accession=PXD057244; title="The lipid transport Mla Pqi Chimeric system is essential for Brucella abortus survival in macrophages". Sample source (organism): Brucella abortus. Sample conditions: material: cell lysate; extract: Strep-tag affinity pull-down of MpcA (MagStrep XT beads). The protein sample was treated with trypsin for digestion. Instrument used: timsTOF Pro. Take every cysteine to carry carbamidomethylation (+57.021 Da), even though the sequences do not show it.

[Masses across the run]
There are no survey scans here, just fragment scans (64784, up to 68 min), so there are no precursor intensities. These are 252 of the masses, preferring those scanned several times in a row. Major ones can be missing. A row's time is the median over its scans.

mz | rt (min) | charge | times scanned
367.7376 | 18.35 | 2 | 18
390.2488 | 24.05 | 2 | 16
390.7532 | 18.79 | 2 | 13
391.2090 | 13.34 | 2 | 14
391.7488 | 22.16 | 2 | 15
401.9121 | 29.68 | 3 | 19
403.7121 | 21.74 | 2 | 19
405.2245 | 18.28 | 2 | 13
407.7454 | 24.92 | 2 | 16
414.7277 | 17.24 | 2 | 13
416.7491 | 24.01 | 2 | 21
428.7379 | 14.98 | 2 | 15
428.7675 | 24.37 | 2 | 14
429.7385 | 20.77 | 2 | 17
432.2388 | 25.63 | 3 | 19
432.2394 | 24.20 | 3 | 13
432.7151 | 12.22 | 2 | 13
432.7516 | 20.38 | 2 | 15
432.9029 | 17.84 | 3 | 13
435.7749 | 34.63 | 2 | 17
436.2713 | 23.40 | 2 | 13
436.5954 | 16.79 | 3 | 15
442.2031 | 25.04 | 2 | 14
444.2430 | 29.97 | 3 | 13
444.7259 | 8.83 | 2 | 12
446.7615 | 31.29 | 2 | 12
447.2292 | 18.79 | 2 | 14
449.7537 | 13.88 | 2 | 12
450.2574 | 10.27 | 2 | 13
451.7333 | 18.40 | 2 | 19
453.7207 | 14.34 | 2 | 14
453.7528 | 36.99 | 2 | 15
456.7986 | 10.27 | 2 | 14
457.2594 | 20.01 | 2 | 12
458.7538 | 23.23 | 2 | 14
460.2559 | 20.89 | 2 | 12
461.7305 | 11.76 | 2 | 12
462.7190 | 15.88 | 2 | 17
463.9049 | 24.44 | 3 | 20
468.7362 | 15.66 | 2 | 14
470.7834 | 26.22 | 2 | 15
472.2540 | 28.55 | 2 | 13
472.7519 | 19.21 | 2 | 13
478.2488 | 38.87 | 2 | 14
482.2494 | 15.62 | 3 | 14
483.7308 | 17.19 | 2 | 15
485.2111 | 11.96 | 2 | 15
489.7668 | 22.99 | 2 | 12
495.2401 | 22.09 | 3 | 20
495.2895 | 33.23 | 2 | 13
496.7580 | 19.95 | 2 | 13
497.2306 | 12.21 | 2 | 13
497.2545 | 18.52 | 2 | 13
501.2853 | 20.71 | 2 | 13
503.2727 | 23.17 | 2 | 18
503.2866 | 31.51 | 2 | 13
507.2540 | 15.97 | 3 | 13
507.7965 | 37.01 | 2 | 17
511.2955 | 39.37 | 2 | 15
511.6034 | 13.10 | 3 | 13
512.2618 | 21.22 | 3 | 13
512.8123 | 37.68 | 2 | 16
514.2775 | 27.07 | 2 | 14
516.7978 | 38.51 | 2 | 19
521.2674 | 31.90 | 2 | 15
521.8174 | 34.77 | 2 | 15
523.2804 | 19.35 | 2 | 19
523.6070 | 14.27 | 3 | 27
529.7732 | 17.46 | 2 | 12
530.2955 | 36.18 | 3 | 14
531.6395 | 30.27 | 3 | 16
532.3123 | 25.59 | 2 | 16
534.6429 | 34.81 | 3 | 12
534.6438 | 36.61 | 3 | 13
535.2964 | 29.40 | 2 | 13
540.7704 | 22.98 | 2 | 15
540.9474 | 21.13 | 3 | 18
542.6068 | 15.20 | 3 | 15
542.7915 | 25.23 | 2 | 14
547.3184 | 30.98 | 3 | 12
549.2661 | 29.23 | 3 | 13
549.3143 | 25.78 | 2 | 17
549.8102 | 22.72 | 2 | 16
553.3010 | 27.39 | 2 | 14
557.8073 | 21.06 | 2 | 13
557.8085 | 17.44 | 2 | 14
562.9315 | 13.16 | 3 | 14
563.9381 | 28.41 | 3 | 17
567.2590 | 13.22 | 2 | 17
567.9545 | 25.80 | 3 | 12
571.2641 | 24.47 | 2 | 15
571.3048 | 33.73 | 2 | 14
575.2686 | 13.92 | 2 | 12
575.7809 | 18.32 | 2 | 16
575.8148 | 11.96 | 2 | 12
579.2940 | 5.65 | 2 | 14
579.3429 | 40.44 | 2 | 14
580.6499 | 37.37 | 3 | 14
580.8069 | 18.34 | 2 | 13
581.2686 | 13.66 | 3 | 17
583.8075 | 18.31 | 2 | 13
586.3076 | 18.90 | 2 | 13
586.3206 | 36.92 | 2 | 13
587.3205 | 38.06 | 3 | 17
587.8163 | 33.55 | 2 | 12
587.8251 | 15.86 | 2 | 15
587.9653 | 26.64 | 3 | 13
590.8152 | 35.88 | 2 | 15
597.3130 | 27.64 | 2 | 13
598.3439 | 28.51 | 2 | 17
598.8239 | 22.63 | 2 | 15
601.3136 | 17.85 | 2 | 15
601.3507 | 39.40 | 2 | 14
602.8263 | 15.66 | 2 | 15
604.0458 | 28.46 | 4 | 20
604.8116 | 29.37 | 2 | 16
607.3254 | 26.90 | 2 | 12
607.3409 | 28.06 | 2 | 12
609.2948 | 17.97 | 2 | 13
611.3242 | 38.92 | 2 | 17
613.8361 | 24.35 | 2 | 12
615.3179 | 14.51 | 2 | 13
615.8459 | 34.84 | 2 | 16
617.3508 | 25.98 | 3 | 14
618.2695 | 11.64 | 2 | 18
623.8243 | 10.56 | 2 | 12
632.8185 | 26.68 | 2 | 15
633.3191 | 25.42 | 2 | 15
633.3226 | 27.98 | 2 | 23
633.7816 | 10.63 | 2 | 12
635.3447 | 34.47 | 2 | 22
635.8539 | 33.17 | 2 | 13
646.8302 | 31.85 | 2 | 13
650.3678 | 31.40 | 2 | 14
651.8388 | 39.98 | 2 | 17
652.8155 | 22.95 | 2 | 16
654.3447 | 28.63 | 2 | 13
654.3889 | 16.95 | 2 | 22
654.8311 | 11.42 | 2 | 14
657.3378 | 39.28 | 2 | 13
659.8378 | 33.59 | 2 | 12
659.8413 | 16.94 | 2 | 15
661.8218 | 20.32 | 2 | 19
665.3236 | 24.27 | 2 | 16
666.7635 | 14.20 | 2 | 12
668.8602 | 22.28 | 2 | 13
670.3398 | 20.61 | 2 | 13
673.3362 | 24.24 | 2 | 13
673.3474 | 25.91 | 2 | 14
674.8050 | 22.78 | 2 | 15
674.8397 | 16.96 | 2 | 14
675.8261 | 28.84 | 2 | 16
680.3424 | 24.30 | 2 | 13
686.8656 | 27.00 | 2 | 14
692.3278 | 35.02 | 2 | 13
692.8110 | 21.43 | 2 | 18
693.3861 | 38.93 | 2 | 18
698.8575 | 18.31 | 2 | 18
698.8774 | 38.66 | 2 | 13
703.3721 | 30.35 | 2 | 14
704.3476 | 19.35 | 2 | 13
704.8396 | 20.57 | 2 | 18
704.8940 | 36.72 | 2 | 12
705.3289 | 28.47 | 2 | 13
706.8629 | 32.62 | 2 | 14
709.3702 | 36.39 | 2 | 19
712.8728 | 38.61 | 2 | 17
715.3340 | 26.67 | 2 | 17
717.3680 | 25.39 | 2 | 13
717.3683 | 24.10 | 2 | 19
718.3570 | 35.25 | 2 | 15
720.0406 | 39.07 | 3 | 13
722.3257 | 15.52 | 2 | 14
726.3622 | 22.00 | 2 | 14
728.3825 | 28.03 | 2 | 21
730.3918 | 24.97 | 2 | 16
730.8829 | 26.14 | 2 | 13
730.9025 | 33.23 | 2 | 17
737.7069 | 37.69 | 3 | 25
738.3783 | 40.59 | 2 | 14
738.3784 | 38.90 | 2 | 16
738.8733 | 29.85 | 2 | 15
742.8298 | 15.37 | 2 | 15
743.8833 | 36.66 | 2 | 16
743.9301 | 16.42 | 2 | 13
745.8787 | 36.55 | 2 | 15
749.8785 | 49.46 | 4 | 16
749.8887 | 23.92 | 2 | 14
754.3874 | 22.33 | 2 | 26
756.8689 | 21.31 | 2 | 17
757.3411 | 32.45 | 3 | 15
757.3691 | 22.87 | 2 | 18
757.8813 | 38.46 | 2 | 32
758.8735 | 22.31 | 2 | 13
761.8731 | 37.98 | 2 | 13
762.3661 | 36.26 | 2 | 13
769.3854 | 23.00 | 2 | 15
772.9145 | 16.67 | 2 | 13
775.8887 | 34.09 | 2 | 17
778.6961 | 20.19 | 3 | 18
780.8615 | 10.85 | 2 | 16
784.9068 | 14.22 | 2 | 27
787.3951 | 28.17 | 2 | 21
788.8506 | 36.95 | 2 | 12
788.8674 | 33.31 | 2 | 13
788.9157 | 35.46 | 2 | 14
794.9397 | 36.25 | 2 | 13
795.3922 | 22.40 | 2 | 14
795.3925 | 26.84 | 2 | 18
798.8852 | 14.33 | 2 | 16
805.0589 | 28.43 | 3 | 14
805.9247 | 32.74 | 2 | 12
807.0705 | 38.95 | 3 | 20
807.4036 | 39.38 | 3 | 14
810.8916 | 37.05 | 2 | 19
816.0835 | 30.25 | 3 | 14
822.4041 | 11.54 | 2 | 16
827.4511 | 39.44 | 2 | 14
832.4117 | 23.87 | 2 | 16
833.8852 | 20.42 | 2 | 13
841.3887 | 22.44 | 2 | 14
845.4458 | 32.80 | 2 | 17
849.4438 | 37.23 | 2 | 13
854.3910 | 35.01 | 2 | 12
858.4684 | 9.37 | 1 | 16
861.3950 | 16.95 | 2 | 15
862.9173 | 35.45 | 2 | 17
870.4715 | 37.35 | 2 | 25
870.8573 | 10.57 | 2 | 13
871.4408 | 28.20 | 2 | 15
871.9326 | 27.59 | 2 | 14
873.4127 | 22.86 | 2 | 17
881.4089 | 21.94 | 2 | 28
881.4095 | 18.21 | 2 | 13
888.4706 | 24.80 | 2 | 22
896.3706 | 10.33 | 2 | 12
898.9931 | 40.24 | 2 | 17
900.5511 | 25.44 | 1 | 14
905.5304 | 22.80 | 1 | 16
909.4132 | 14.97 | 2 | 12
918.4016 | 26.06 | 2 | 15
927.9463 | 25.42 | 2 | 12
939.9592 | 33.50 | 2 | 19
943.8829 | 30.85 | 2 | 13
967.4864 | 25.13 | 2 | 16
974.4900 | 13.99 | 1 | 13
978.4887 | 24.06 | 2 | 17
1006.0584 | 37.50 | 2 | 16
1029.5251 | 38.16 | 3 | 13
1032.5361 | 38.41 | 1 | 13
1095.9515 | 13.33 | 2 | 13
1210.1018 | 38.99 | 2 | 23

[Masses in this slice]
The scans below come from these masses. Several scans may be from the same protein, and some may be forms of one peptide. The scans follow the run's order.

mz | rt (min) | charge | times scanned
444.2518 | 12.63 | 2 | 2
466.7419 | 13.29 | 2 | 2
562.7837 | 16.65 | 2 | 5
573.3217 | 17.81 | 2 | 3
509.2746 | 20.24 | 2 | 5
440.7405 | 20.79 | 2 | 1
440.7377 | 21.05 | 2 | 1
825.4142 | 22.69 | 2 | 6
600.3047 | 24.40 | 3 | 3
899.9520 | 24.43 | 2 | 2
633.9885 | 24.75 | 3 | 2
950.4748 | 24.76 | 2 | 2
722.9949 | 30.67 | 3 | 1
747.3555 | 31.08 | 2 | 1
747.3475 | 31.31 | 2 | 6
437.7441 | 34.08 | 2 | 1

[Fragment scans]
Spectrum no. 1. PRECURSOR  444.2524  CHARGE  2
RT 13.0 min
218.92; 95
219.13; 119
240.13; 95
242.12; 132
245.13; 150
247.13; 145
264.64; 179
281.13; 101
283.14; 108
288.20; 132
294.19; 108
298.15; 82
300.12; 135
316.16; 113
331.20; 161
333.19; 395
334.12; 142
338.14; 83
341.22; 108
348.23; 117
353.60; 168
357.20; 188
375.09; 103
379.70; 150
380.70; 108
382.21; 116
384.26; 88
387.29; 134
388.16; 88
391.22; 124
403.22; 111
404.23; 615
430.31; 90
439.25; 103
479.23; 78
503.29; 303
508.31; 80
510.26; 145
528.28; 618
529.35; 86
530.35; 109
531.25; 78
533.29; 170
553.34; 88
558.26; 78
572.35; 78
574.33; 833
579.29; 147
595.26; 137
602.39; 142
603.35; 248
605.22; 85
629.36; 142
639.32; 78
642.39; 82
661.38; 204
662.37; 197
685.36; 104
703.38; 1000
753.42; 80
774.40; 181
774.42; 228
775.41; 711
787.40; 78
Proposed sequence: LAEAVAASR, probability 0.98
From: UbiH, 2-octaprenyl-6-methoxyphenol hydroxylase (ubiH, Q577X2)
Peak identities: y7 (703.38) | y6 (574.33) | y4 (404.23) | y3 (333.19) | y5 (503.29) | y8 (774.42) | y2-17 (245.13) | y3-17 (316.16) | y7-18 (685.36)

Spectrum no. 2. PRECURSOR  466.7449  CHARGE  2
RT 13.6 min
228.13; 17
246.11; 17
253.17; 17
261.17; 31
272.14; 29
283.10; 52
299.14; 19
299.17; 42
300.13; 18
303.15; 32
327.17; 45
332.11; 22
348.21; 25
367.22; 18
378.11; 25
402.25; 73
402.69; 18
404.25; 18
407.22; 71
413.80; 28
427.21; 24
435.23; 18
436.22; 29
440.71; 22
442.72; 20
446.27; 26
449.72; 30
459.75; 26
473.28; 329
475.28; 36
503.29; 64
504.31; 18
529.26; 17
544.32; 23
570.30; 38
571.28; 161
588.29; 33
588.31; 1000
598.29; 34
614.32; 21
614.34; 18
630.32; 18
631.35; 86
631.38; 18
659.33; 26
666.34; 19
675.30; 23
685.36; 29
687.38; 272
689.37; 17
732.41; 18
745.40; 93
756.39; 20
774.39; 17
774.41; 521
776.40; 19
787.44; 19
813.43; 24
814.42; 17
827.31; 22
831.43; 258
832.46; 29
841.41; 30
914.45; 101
Proposed sequence: TGSVDALNR, probability 0.99
From: UbiH, 2-octaprenyl-6-methoxyphenol hydroxylase (ubiH, Q577X2)
Peak identities: y5 (588.31) | y7 (774.41) | y4 (473.28) | y6 (687.38) | y8 (831.43) | y5-17 (571.28) | y3 (402.25) | y8-18^2+ (407.22) | b4-18 (327.17) | int. ALN (299.17) | y5-18 (570.30) | y2-17 (272.14) | y8-18 (813.43) | b3 (246.11)

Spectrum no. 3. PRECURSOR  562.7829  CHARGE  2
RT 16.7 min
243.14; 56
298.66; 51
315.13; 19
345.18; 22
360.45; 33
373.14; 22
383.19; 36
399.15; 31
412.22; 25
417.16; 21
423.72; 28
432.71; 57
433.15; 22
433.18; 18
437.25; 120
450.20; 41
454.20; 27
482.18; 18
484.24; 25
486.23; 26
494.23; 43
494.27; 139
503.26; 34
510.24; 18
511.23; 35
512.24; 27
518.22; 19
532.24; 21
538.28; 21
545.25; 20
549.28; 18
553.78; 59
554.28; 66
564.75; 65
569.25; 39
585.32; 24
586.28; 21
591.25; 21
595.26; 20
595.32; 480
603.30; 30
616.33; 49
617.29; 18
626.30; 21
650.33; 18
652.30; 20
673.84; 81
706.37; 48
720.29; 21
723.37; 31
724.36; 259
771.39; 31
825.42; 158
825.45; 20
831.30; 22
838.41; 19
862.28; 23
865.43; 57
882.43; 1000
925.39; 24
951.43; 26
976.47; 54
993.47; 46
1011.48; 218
Proposed sequence: LEGTETGYVR, probability 0.99
From: Uncharacterized protein (BruAb1_0339, Q57F45)
Peak identities: y8 (882.43) | y5 (595.32) | y6 (724.36) | y9 (1011.48) | y7 (825.42) | y4 (494.27) | y3 (437.25) | p-17^2+ (554.28) | p-18^2+ (553.78) | y8-18^2+ (432.71) | b2 (243.14) | y9-18 (993.47) | b4-18 (383.19) | b5-18 (512.24) | int. EGTE (417.16)
Probably mixed in: VTSGMTGPYGR/2 at m/z 563.27, with b4 (345.18) | y5 (549.28) | y6 (650.33) | b10 (951.43)

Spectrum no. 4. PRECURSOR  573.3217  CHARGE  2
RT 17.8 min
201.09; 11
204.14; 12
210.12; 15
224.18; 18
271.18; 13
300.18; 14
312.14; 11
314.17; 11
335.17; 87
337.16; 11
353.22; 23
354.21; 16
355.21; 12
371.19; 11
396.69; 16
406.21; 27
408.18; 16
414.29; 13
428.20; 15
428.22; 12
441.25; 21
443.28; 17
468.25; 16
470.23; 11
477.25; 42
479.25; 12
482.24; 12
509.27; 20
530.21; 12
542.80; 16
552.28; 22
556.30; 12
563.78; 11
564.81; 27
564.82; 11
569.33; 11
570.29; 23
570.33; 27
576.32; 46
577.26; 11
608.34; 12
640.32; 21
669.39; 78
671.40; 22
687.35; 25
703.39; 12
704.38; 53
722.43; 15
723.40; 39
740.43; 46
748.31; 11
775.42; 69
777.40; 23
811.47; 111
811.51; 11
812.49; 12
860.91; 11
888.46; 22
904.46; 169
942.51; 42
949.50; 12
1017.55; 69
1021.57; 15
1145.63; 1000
Proposed sequence: KLEAQVAAMGK, probability 0.99
From: Uncharacterized protein (BruAb1_0339, Q57F45)
Peak identities: p (1145.63) | y9 (904.46) | b8 (811.47) | y3 (335.17) | b6 (669.39) | y10 (1017.55) | y8 (775.42) | y7 (704.38) | y6 (576.32) | b7 (740.43) | b9 (942.51) | y5 (477.25) | b7-17 (723.40) | b5 (570.33) | y4 (406.21) | p-17^2+ (564.81) | y7-17 (687.35) | b3-18 (353.22) | y10^2+ (509.27) | b2-18 (224.18) | b7-18 (722.43) | y2 (204.14)

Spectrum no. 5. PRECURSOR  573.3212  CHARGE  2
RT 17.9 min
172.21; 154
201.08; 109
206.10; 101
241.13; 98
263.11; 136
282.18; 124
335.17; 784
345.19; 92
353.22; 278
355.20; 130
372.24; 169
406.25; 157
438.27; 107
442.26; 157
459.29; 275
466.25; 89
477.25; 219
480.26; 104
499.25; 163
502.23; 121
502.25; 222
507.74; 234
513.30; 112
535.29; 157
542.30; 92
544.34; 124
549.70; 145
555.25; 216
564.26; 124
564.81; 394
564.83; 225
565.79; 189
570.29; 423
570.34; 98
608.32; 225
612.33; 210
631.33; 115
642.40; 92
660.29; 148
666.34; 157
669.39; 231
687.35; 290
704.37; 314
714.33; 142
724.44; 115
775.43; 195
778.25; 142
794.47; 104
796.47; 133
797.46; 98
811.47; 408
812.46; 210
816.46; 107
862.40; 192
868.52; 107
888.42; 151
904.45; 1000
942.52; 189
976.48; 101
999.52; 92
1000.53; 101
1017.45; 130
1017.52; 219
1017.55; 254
The same precursor as scan 4 and at about the same time. Shared peaks include scan 4's b6, b8, b9, y3, y5, y7, y9 and y10.
Proposed sequence: KLEAQVAAMGK, probability 0.99
From: Uncharacterized protein (BruAb1_0339, Q57F45)
Peak identities: y9 (904.45) | y3 (335.17) | b8 (811.47) | p-17^2+ (564.81) | y7 (704.37) | y7-17 (687.35) | b3-18 (353.22) | y10 (1017.55) | b6 (669.39) | y5 (477.25) | b9 (942.52) | b4 (442.26) | y10-17 (1000.53) | b10 (999.52)

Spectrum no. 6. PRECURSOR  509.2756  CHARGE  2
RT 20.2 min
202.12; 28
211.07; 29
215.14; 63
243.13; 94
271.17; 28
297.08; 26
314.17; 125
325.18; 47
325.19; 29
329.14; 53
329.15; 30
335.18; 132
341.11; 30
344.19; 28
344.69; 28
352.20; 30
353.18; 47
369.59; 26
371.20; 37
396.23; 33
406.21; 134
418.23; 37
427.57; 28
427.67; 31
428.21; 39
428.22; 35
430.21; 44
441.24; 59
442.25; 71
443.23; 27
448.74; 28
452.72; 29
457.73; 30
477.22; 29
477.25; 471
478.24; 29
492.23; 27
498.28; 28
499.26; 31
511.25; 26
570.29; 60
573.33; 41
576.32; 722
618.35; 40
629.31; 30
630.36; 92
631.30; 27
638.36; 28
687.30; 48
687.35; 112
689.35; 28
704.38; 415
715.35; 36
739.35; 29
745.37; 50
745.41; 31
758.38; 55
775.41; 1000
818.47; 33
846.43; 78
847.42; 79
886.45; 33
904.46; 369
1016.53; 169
Relative to scan 5, this peptide measures about 128.09 Da lighter. Recurring here: scan 5's y3, y5, y7 and y9. Moved by the same mass: that scan's b4 to 314.17 (b3 here).
Proposed sequence: LEAQVAAMGK, probability 0.99
From: Uncharacterized protein (BruAb1_0339, Q57F45)
Peak identities: y8 (775.41) | y6 (576.32) | y5 (477.25) | y7 (704.38) | y9 (904.46) | y4 (406.21) | y3 (335.18) | b3 (314.17) | y7-17 (687.35) | b2 (243.13) | a2 (215.14) | y8-17 (758.38) | int. EAQV (428.22) | y9-18 (886.45) | int. EAQ (329.15)

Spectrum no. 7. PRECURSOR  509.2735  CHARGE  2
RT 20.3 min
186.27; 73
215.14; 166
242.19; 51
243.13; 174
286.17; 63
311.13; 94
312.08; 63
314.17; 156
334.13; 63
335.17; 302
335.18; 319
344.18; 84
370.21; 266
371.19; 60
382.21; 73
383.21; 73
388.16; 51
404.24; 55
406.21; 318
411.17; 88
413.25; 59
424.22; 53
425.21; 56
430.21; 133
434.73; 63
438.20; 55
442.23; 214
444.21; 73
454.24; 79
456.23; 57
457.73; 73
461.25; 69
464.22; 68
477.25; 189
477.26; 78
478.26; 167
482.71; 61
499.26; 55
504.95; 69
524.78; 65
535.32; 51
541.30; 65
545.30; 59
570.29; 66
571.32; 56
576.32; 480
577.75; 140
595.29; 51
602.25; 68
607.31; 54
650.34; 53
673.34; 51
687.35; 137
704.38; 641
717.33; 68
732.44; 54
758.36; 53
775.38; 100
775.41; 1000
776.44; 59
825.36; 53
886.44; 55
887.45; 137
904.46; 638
Same precursor as scan 6 and at about the same time. Shared peaks include scan 6's b3, y3, y4, y5, y6, y7, y8 and y9.
Proposed sequence: LEAQVAAMGK, probability 0.99
From: Uncharacterized protein (BruAb1_0339, Q57F45)
Peak identities: y8 (775.41) | y7 (704.38) | y9 (904.46) | y6 (576.32) | y4 (406.21) | y3 (335.17) | int. AQVA (370.21) | b4 (442.23) | y5 (477.25) | b2 (243.13) | a2 (215.14) | b3 (314.17) | y7-17 (687.35) | y7-17^2+ (344.18) | y9-17^2+ (444.21) | b5 (541.30) | a3 (286.17) | y9-18 (886.44) | b4-18 (424.22)

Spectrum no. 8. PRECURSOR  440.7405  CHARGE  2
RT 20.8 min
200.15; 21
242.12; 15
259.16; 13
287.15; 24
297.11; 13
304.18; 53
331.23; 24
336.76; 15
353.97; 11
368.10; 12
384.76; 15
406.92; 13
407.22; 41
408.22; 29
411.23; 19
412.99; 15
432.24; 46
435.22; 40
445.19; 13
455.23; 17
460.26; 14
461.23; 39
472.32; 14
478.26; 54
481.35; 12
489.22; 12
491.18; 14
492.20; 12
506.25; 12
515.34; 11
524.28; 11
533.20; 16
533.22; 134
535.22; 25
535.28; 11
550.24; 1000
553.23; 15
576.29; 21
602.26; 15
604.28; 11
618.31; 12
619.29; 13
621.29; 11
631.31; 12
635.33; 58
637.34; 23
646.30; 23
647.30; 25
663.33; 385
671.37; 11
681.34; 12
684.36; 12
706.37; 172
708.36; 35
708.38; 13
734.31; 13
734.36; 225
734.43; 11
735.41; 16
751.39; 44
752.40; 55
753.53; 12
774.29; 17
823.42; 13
Proposed sequence: RFMDLAK, probability 0.99
From: Uncharacterized protein (BruAb1_0339, Q57F45)
Peak identities: b4 (550.24) | b5 (663.33) | b6 (734.36) | a6 (706.37) | b4-17 (533.22) | a5 (635.33) | b2 (304.18) | a3 (407.22) | b3 (435.22) | y3 (331.23) | b2-17 (287.15) | b5-17 (646.30)

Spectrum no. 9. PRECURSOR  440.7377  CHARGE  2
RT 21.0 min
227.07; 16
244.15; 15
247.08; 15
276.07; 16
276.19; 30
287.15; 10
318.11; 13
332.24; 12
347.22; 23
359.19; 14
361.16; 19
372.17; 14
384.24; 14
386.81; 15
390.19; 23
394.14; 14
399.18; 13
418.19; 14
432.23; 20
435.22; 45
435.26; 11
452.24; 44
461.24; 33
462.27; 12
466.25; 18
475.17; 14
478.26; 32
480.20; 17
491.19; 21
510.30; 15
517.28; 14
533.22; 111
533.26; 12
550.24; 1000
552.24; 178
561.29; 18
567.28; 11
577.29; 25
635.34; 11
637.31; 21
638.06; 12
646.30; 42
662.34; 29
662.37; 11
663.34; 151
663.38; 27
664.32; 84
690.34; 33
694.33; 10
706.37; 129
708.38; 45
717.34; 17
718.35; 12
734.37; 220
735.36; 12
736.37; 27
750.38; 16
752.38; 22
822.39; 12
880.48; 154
Same precursor as scan 8 and at about the same time. The peaks in common include scan 8's b3, b4, b5 and b6.
Proposed sequence: RFMDLAK, probability 0.95
From: Uncharacterized protein (BruAb1_0339, Q57F45)
Peak identities: b4 (550.24) | b6 (734.37) | p (880.48) | b5 (663.34) | a6 (706.37) | b4-17 (533.22) | b3 (435.22) | b5-17 (646.30) | a2 (276.19) | b6-17 (717.34) | b3-17 (418.19) | a5 (635.34) | b2-17 (287.15)

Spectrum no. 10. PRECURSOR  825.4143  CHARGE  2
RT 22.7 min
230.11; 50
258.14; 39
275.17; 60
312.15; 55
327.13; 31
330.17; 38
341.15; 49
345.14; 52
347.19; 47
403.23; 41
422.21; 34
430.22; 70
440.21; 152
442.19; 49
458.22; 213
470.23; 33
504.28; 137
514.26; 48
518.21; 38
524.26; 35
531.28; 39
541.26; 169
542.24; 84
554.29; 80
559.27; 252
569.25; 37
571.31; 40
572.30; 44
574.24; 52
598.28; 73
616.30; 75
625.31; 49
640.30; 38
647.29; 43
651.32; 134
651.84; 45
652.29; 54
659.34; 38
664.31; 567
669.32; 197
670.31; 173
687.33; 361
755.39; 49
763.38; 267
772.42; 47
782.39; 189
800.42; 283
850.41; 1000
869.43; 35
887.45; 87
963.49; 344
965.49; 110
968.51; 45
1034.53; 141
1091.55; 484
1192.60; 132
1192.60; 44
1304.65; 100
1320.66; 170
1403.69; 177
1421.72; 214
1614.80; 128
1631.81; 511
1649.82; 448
Proposed sequence: LDTQTGAISVCTQQK, probability 0.99
From: Uncharacterized protein (BruAb1_0339, Q57F45)
Peak identities: y7 (850.41) | y5 (664.31) | y10 (1091.55) | p (1649.82) | b7 (687.33) | y8 (963.49) | b8 (800.42) | y6 (763.38) | b5 (559.27) | b4 (458.22) | b7-18 (669.32) | y13-18 (1403.69) | y12 (1320.66) | b5-18 (541.26) | b4-18 (440.21) | y9 (1034.53) | y4 (504.28) | y11 (1192.60) | b9 (887.45) | b5-17 (542.24) | b6 (616.30) | b6-18 (598.28) | y2 (275.17) | b3-18 (312.15) | int. DTQ (345.14) | int. TQ (230.11) | a8 (772.42) | b10-18 (968.51) | y3 (403.23) | a5 (531.28) | y2-17 (258.14) | b3 (330.17) | a7 (659.34) | b9-18 (869.43) | int. DTQ-18 (327.13)

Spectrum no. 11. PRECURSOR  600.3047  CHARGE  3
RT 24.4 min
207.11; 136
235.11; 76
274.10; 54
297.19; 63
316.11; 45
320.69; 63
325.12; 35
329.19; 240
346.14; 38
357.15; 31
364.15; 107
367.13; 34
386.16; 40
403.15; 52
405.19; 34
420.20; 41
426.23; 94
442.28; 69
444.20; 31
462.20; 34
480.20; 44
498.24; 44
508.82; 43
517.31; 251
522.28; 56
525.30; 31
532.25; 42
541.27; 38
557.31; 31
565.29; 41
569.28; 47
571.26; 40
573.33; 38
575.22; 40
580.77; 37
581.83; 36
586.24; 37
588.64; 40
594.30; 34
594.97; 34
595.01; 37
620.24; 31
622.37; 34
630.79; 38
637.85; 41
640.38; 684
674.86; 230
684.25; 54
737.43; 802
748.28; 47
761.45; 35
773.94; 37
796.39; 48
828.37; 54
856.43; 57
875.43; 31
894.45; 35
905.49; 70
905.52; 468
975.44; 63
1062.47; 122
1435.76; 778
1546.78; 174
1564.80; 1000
Proposed sequence: SFESGEEKPAPPTIPGR, probability 0.99
From: Uncharacterized protein (BruAb1_0339, Q57F45)
Peak identities: y15 (1564.80) | y7 (737.43) | y14 (1435.76) | y6 (640.38) | y9 (905.52) | y10^2+ (517.31) | y3 (329.19) | y13^2+ (674.86) | y15-18 (1546.78) | a2 (207.11) | b10 (1062.47) | b3 (364.15) | int. EKPA (426.23) | b2 (235.11) | y4 (442.28) | int. KPA (297.19) | y6^2+ (320.69) | y16^2+ (856.43) | int. ESG (274.10) | int. ESGE (403.15) | b7-18 (748.28) | int. GEE (316.11) | y12-17^2+ (637.85) | b11-18^2+ (571.26) | b3-18 (346.14) | y11-17^2+ (573.33) | y11^2+ (581.83) | p-18^3+ (594.30) | y6-18 (622.37)

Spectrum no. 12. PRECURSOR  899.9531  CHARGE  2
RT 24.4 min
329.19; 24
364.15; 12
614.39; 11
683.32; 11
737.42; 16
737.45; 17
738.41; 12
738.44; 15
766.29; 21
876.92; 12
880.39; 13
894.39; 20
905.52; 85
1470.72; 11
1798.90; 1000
The same neutral mass as scan 11, in a different charge state and at about the same time. The peaks in common include that scan's b3, y3, y7 and y9.
Proposed sequence: SFESGEEKPAPPTIPGR, probability 0.90
From: Uncharacterized protein (BruAb1_0339, Q57F45)
Peak identities: p (1798.90) | y9 (905.52) | y3 (329.19) | b7 (766.29) | b8 (894.39) | y7 (737.42) | b3 (364.15) | b14 (1470.72)

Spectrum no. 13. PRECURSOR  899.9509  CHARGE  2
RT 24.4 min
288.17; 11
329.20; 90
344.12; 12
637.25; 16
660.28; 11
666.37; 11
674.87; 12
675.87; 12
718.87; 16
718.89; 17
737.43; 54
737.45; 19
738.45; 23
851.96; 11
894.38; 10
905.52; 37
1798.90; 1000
The same precursor as scan 12 and at about the same time. Recurring here: scan 12's b8, y3, y7 and y9.
Proposed sequence: SFESGEEKPAPPTIPGR, probability 0.90
From: Uncharacterized protein (BruAb1_0339, Q57F45)
Peak identities: p (1798.90) | y3 (329.20) | y7 (737.43) | y9 (905.52) | b6 (637.25) | y13^2+ (674.87) | b8 (894.38)

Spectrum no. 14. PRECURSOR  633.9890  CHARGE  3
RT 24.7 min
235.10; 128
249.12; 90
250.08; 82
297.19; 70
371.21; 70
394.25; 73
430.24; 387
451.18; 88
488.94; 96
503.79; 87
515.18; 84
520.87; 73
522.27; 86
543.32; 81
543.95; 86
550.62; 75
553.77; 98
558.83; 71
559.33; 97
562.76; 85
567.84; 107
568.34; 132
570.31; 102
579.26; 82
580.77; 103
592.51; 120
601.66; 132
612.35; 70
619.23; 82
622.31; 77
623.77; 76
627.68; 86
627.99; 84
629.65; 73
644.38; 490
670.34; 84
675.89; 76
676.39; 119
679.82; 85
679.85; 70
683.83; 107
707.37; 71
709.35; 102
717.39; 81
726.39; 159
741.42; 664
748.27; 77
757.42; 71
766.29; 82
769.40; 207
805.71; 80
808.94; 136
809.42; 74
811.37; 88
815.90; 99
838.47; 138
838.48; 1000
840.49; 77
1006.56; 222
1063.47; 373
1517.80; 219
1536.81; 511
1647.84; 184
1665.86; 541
Relative to scan 11, this peptide measures about 101.05 Da heavier. Recurring here: that scan's b2. Moved by the same mass: scan 11's y3 to 430.24 (y4 here), y4 to 543.32 (y5 here), y6 to 741.42 (y7 here), y7 to 838.48 (y8 here), y9 to 1006.56 (y10 here).
Proposed sequence: SFESGEEKPAPPTIPGRT, probability 0.99
From: Uncharacterized protein (BruAb1_0339, Q57F45)
Peak identities: y8 (838.48) | y7 (741.42) | y16 (1665.86) | y15 (1536.81) | y6 (644.38) | y4 (430.24) | y10 (1006.56) | y16-18 (1647.84) | y11^2+ 13C (568.34) | b2 (235.10) | y11^2+ (567.84) | y11-17^2+ (559.33) | b4 (451.18) | y10^2+ (503.79) | p-18^3+ (627.99) | b6-18 (619.23) | b7 (766.29) | y5 (543.32) | b7-18 (748.27) | y11-18^2+ (558.83) | int. KPA (297.19)

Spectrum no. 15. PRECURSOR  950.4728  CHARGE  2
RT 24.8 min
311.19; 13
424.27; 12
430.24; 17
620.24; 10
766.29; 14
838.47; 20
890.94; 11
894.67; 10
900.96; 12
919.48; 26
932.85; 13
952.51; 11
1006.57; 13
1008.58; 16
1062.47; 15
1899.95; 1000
The same neutral mass as scan 14, in a different charge state and at about the same time. Recurring here: that scan's b7, y4, y8 and y10.
Proposed sequence: SFESGEEKPAPPTIPGRT, probability 0.90
From: Uncharacterized protein (BruAb1_0339, Q57F45)
Peak identities: p (1899.95) | y8 (838.47) | y4 (430.24) | b10 (1062.47) | b7 (766.29) | y10 (1006.57) | b17^2+ (890.94)

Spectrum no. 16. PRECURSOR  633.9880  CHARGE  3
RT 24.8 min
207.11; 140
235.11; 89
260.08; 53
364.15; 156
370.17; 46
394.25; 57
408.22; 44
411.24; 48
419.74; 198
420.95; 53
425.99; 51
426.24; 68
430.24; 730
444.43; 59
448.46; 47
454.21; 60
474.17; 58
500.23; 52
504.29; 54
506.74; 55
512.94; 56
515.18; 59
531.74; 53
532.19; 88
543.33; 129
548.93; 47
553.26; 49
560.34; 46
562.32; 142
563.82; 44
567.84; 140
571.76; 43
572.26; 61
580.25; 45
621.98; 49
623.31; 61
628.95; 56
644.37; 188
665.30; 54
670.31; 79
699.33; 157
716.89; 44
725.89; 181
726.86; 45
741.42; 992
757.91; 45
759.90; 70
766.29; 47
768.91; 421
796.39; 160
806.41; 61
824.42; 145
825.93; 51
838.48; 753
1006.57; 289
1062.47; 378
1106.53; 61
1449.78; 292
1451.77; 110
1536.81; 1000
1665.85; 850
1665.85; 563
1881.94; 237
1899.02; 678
The same precursor as scan 14 and at about the same time. Shared peaks include that scan's y5, y6, y7, y8, y10, y11^2+, y15 and y16.
Proposed sequence: SFESGEEKPAPPTIPGRT, probability 0.99
From: Uncharacterized protein (BruAb1_0339, Q57F45)
Peak identities: y15 (1536.81) | y7 (741.42) | y16 (1665.85) | y8 (838.48) | y4 (430.24) | y15^2+ (768.91) | b10 (1062.47) | y14 (1449.78) | y10 (1006.57) | y8^2+ (419.74) | y6 (644.37) | b3 (364.15) | y16-18^2+ (824.42) | a2 (207.11) | y11^2+ (567.84) | y5 (543.33) | b2 (235.11) | b13-18^2+ (670.31) | y15-18^2+ (759.90) | int. EKPA (426.24) | b11-17^2+ 13C (572.26) | int. KPAP (394.25) | y15^3+ (512.94) | b10^2+ (531.74) | b7 (766.29) | b14-18^2+ (726.86) | b11-17^2+ (571.76)

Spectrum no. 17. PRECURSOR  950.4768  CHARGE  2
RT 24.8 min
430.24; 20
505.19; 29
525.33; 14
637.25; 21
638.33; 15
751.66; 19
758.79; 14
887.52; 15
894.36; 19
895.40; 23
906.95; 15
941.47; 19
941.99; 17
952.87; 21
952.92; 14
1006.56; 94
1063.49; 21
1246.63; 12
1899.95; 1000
Relative to scan 11, this peptide measures about 101.05 Da heavier. Moved by the same mass, divided by the ion's charge: that scan's y3 to 430.24 (y4 here), y9 to 1006.56 (y10 here), y16^2+ to 906.95 (y17^2+ here).
Proposed sequence: SFESGEEKPAPPTIPGRT, probability 0.60
From: Uncharacterized protein (BruAb1_0339, Q57F45), if the peptide is right
Peak identities: p (1899.95) | y10 (1006.56) | b6 (637.25) | y4 (430.24) | p-18^2+ (941.47) | y17^2+ (906.95)

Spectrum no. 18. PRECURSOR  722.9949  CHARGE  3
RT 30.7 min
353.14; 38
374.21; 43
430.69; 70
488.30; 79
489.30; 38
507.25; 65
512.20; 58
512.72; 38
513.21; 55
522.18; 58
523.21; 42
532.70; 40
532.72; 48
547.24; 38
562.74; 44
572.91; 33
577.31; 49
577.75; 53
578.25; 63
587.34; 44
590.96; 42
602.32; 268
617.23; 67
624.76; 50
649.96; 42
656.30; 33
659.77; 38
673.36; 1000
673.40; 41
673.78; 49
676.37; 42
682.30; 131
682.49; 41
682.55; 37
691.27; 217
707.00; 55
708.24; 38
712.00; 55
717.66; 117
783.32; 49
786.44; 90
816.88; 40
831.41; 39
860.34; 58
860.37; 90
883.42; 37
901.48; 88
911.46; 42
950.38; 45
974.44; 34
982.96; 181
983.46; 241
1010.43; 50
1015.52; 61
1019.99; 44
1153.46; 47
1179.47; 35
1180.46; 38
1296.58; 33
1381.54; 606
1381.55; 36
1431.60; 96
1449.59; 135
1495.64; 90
Proposed sequence: MAAEDRDAYENDIADLQAR, probability 0.99
From: Uncharacterized protein (BruAb1_0339, Q57F45)
Peak identities: y6 (673.36) | b12 (1381.54) | y5 (602.32) | y17^2+ 13C (983.46) | b12^2+ (691.27) | y17^2+ (982.96) | y7 (786.44) | b8 (860.37) | y8 (901.48) | b8^2+ (430.69) | y9 (1015.52) | b9^2+ (512.20) | int. YEND (522.18) | b11-18^2+ (624.76) | b14^2+ (783.32) | y3 (374.21) | y14-17^2+ (816.88) | y17-17^2+ (974.44)

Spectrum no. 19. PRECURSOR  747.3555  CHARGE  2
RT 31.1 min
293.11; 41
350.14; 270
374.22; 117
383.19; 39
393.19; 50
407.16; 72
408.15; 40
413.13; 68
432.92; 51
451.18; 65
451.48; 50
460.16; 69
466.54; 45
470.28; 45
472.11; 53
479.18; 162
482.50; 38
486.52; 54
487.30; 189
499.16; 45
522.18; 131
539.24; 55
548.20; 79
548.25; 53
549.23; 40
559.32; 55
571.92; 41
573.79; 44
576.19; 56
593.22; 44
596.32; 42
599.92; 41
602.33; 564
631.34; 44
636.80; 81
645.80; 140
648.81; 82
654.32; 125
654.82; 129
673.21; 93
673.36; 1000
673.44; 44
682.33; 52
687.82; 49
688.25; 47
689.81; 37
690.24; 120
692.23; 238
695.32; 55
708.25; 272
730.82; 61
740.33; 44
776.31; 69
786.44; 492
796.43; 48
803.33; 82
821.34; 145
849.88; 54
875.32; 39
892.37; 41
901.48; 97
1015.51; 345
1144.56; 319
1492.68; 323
Compared with scan 18, the neutral mass is about 673.27 Da lighter. Shared peaks include scan 18's y3, y5, y6, y7, y8 and y9.
Proposed sequence: DAYENDIADLQAR, probability 0.90
From: Uncharacterized protein (BruAb1_0339, Q57F45)
Peak identities: y6 (673.36) | y5 (602.33) | y7 (786.44) | y9 (1015.51) | y10 (1144.56) | b6 (708.25) | b3 (350.14) | y4 (487.30) | b4 (479.18) | b7 (821.34) | y11-17^2+ (645.80) | int. YEND (522.18) | y11^2+ 13C (654.82) | y11^2+ (654.32) | b6-18 (690.24) | y3 (374.22) | y8 (901.48) | b7-18 (803.33) | int. YEN (407.16) | a4 (451.18) | b5-17 (576.19) | y4-17 (470.28) | b5 (593.22) | int. YE (293.11) | b8 (892.37)

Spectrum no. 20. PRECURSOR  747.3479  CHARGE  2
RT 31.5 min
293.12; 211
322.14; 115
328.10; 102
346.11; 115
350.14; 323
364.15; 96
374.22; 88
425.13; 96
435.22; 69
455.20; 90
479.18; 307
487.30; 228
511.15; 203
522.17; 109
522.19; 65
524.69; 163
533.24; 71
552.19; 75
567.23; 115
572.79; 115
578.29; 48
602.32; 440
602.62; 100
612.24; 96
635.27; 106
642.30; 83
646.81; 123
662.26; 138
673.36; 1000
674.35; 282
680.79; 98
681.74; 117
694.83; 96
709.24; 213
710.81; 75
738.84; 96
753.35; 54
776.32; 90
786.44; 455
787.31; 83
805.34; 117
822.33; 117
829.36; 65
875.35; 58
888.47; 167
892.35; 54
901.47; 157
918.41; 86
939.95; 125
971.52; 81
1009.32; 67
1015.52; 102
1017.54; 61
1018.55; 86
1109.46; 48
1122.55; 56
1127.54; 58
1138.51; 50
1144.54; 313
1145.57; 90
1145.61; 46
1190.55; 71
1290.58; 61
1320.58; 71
The same precursor as scan 19 and at about the same time. The peaks in common include scan 19's y3, y4, y5, y6, y7, y8, y9 and y10.
Proposed sequence: DAYENDIADLQAR, probability 0.99
From: Uncharacterized protein (BruAb1_0339, Q57F45)
Peak identities: y6 (673.36) | y7 (786.44) | y5 (602.32) | b3 (350.14) | y10 (1144.54) | b4 (479.18) | y4 (487.30) | y8 (901.47) | a3 (322.14) | y10^2+ (572.79) | y9 (1015.52) | p-17^2+ (738.84) | y3 (374.22) | y11-17 (1290.58) | b8-17 (875.35) | y10-17 (1127.54) | b8 (892.35)

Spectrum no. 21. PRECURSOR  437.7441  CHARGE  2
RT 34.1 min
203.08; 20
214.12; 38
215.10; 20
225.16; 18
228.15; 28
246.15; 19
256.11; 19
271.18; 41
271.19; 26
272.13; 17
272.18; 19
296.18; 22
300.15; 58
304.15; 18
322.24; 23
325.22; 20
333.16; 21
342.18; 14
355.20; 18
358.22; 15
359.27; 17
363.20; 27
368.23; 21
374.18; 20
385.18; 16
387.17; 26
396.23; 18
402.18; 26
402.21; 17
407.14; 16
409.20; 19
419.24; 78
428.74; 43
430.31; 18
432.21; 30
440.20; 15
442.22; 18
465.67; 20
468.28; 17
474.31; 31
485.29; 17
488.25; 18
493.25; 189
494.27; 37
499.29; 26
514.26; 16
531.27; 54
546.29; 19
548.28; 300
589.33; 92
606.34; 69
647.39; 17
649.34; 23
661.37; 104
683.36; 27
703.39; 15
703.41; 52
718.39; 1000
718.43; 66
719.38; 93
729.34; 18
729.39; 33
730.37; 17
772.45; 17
Proposed sequence: GVGLEMLR, probability 0.98
From: UbiH, 2-octaprenyl-6-methoxyphenol hydroxylase (ubiH, Q577X2)
Peak identities: y6 (718.39) | y4 (548.28) | y5 (661.37) | y3 (419.24) | int. GLE (300.15) | p-18^2+ (428.74) | y2-17 (271.18) | b3 (214.12) | int. LEM (374.18) | y3-17 (402.21)

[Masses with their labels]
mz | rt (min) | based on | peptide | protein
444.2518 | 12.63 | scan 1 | LAEAVAASR | ubiH
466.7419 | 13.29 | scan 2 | TGSVDALNR | ubiH
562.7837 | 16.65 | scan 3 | LEGTETGYVR | Uncharacterized protein (Q57F45)
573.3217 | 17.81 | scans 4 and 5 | KLEAQVAAMGK | Uncharacterized protein (Q57F45)
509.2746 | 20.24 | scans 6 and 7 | LEAQVAAMGK | Uncharacterized protein (Q57F45)
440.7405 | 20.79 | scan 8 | RFMDLAK | Uncharacterized protein (Q57F45)
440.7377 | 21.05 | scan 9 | RFMDLAK | Uncharacterized protein (Q57F45)
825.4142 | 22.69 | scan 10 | LDTQTGAISVCTQQK | Uncharacterized protein (Q57F45)
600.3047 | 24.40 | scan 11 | SFESGEEKPAPPTIPGR | Uncharacterized protein (Q57F45)
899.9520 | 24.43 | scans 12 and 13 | SFESGEEKPAPPTIPGR | Uncharacterized protein (Q57F45)
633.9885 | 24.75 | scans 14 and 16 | SFESGEEKPAPPTIPGRT | Uncharacterized protein (Q57F45)
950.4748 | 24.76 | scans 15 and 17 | SFESGEEKPAPPTIPGRT | Uncharacterized protein (Q57F45)
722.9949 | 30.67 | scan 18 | MAAEDRDAYENDIADLQAR | Uncharacterized protein (Q57F45)
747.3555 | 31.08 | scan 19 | DAYENDIADLQAR | Uncharacterized protein (Q57F45)
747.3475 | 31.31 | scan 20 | DAYENDIADLQAR | Uncharacterized protein (Q57F45)
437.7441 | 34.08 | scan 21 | GVGLEMLR | ubiH

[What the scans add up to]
- Scans 1, 2 and 21: 3 peptides of UbiH, 2-octaprenyl-6-methoxyphenol hydroxylase (ubiH, Q577X2). These scans cover residues 158-166, 383-391 and 405-412 of its 452 residues.
- Scans 3, 4, 5, 6, 7, 8, 9, 10, 11, 12, 13, 14, 15, 16, 18, 19 and 20: 9 peptides of Uncharacterized protein (BruAb1_0339, Q57F45). These scans cover residues 37-61, 68-86, 89-99 and 127-151 of its 151 residues. Scan 17 may belong here too.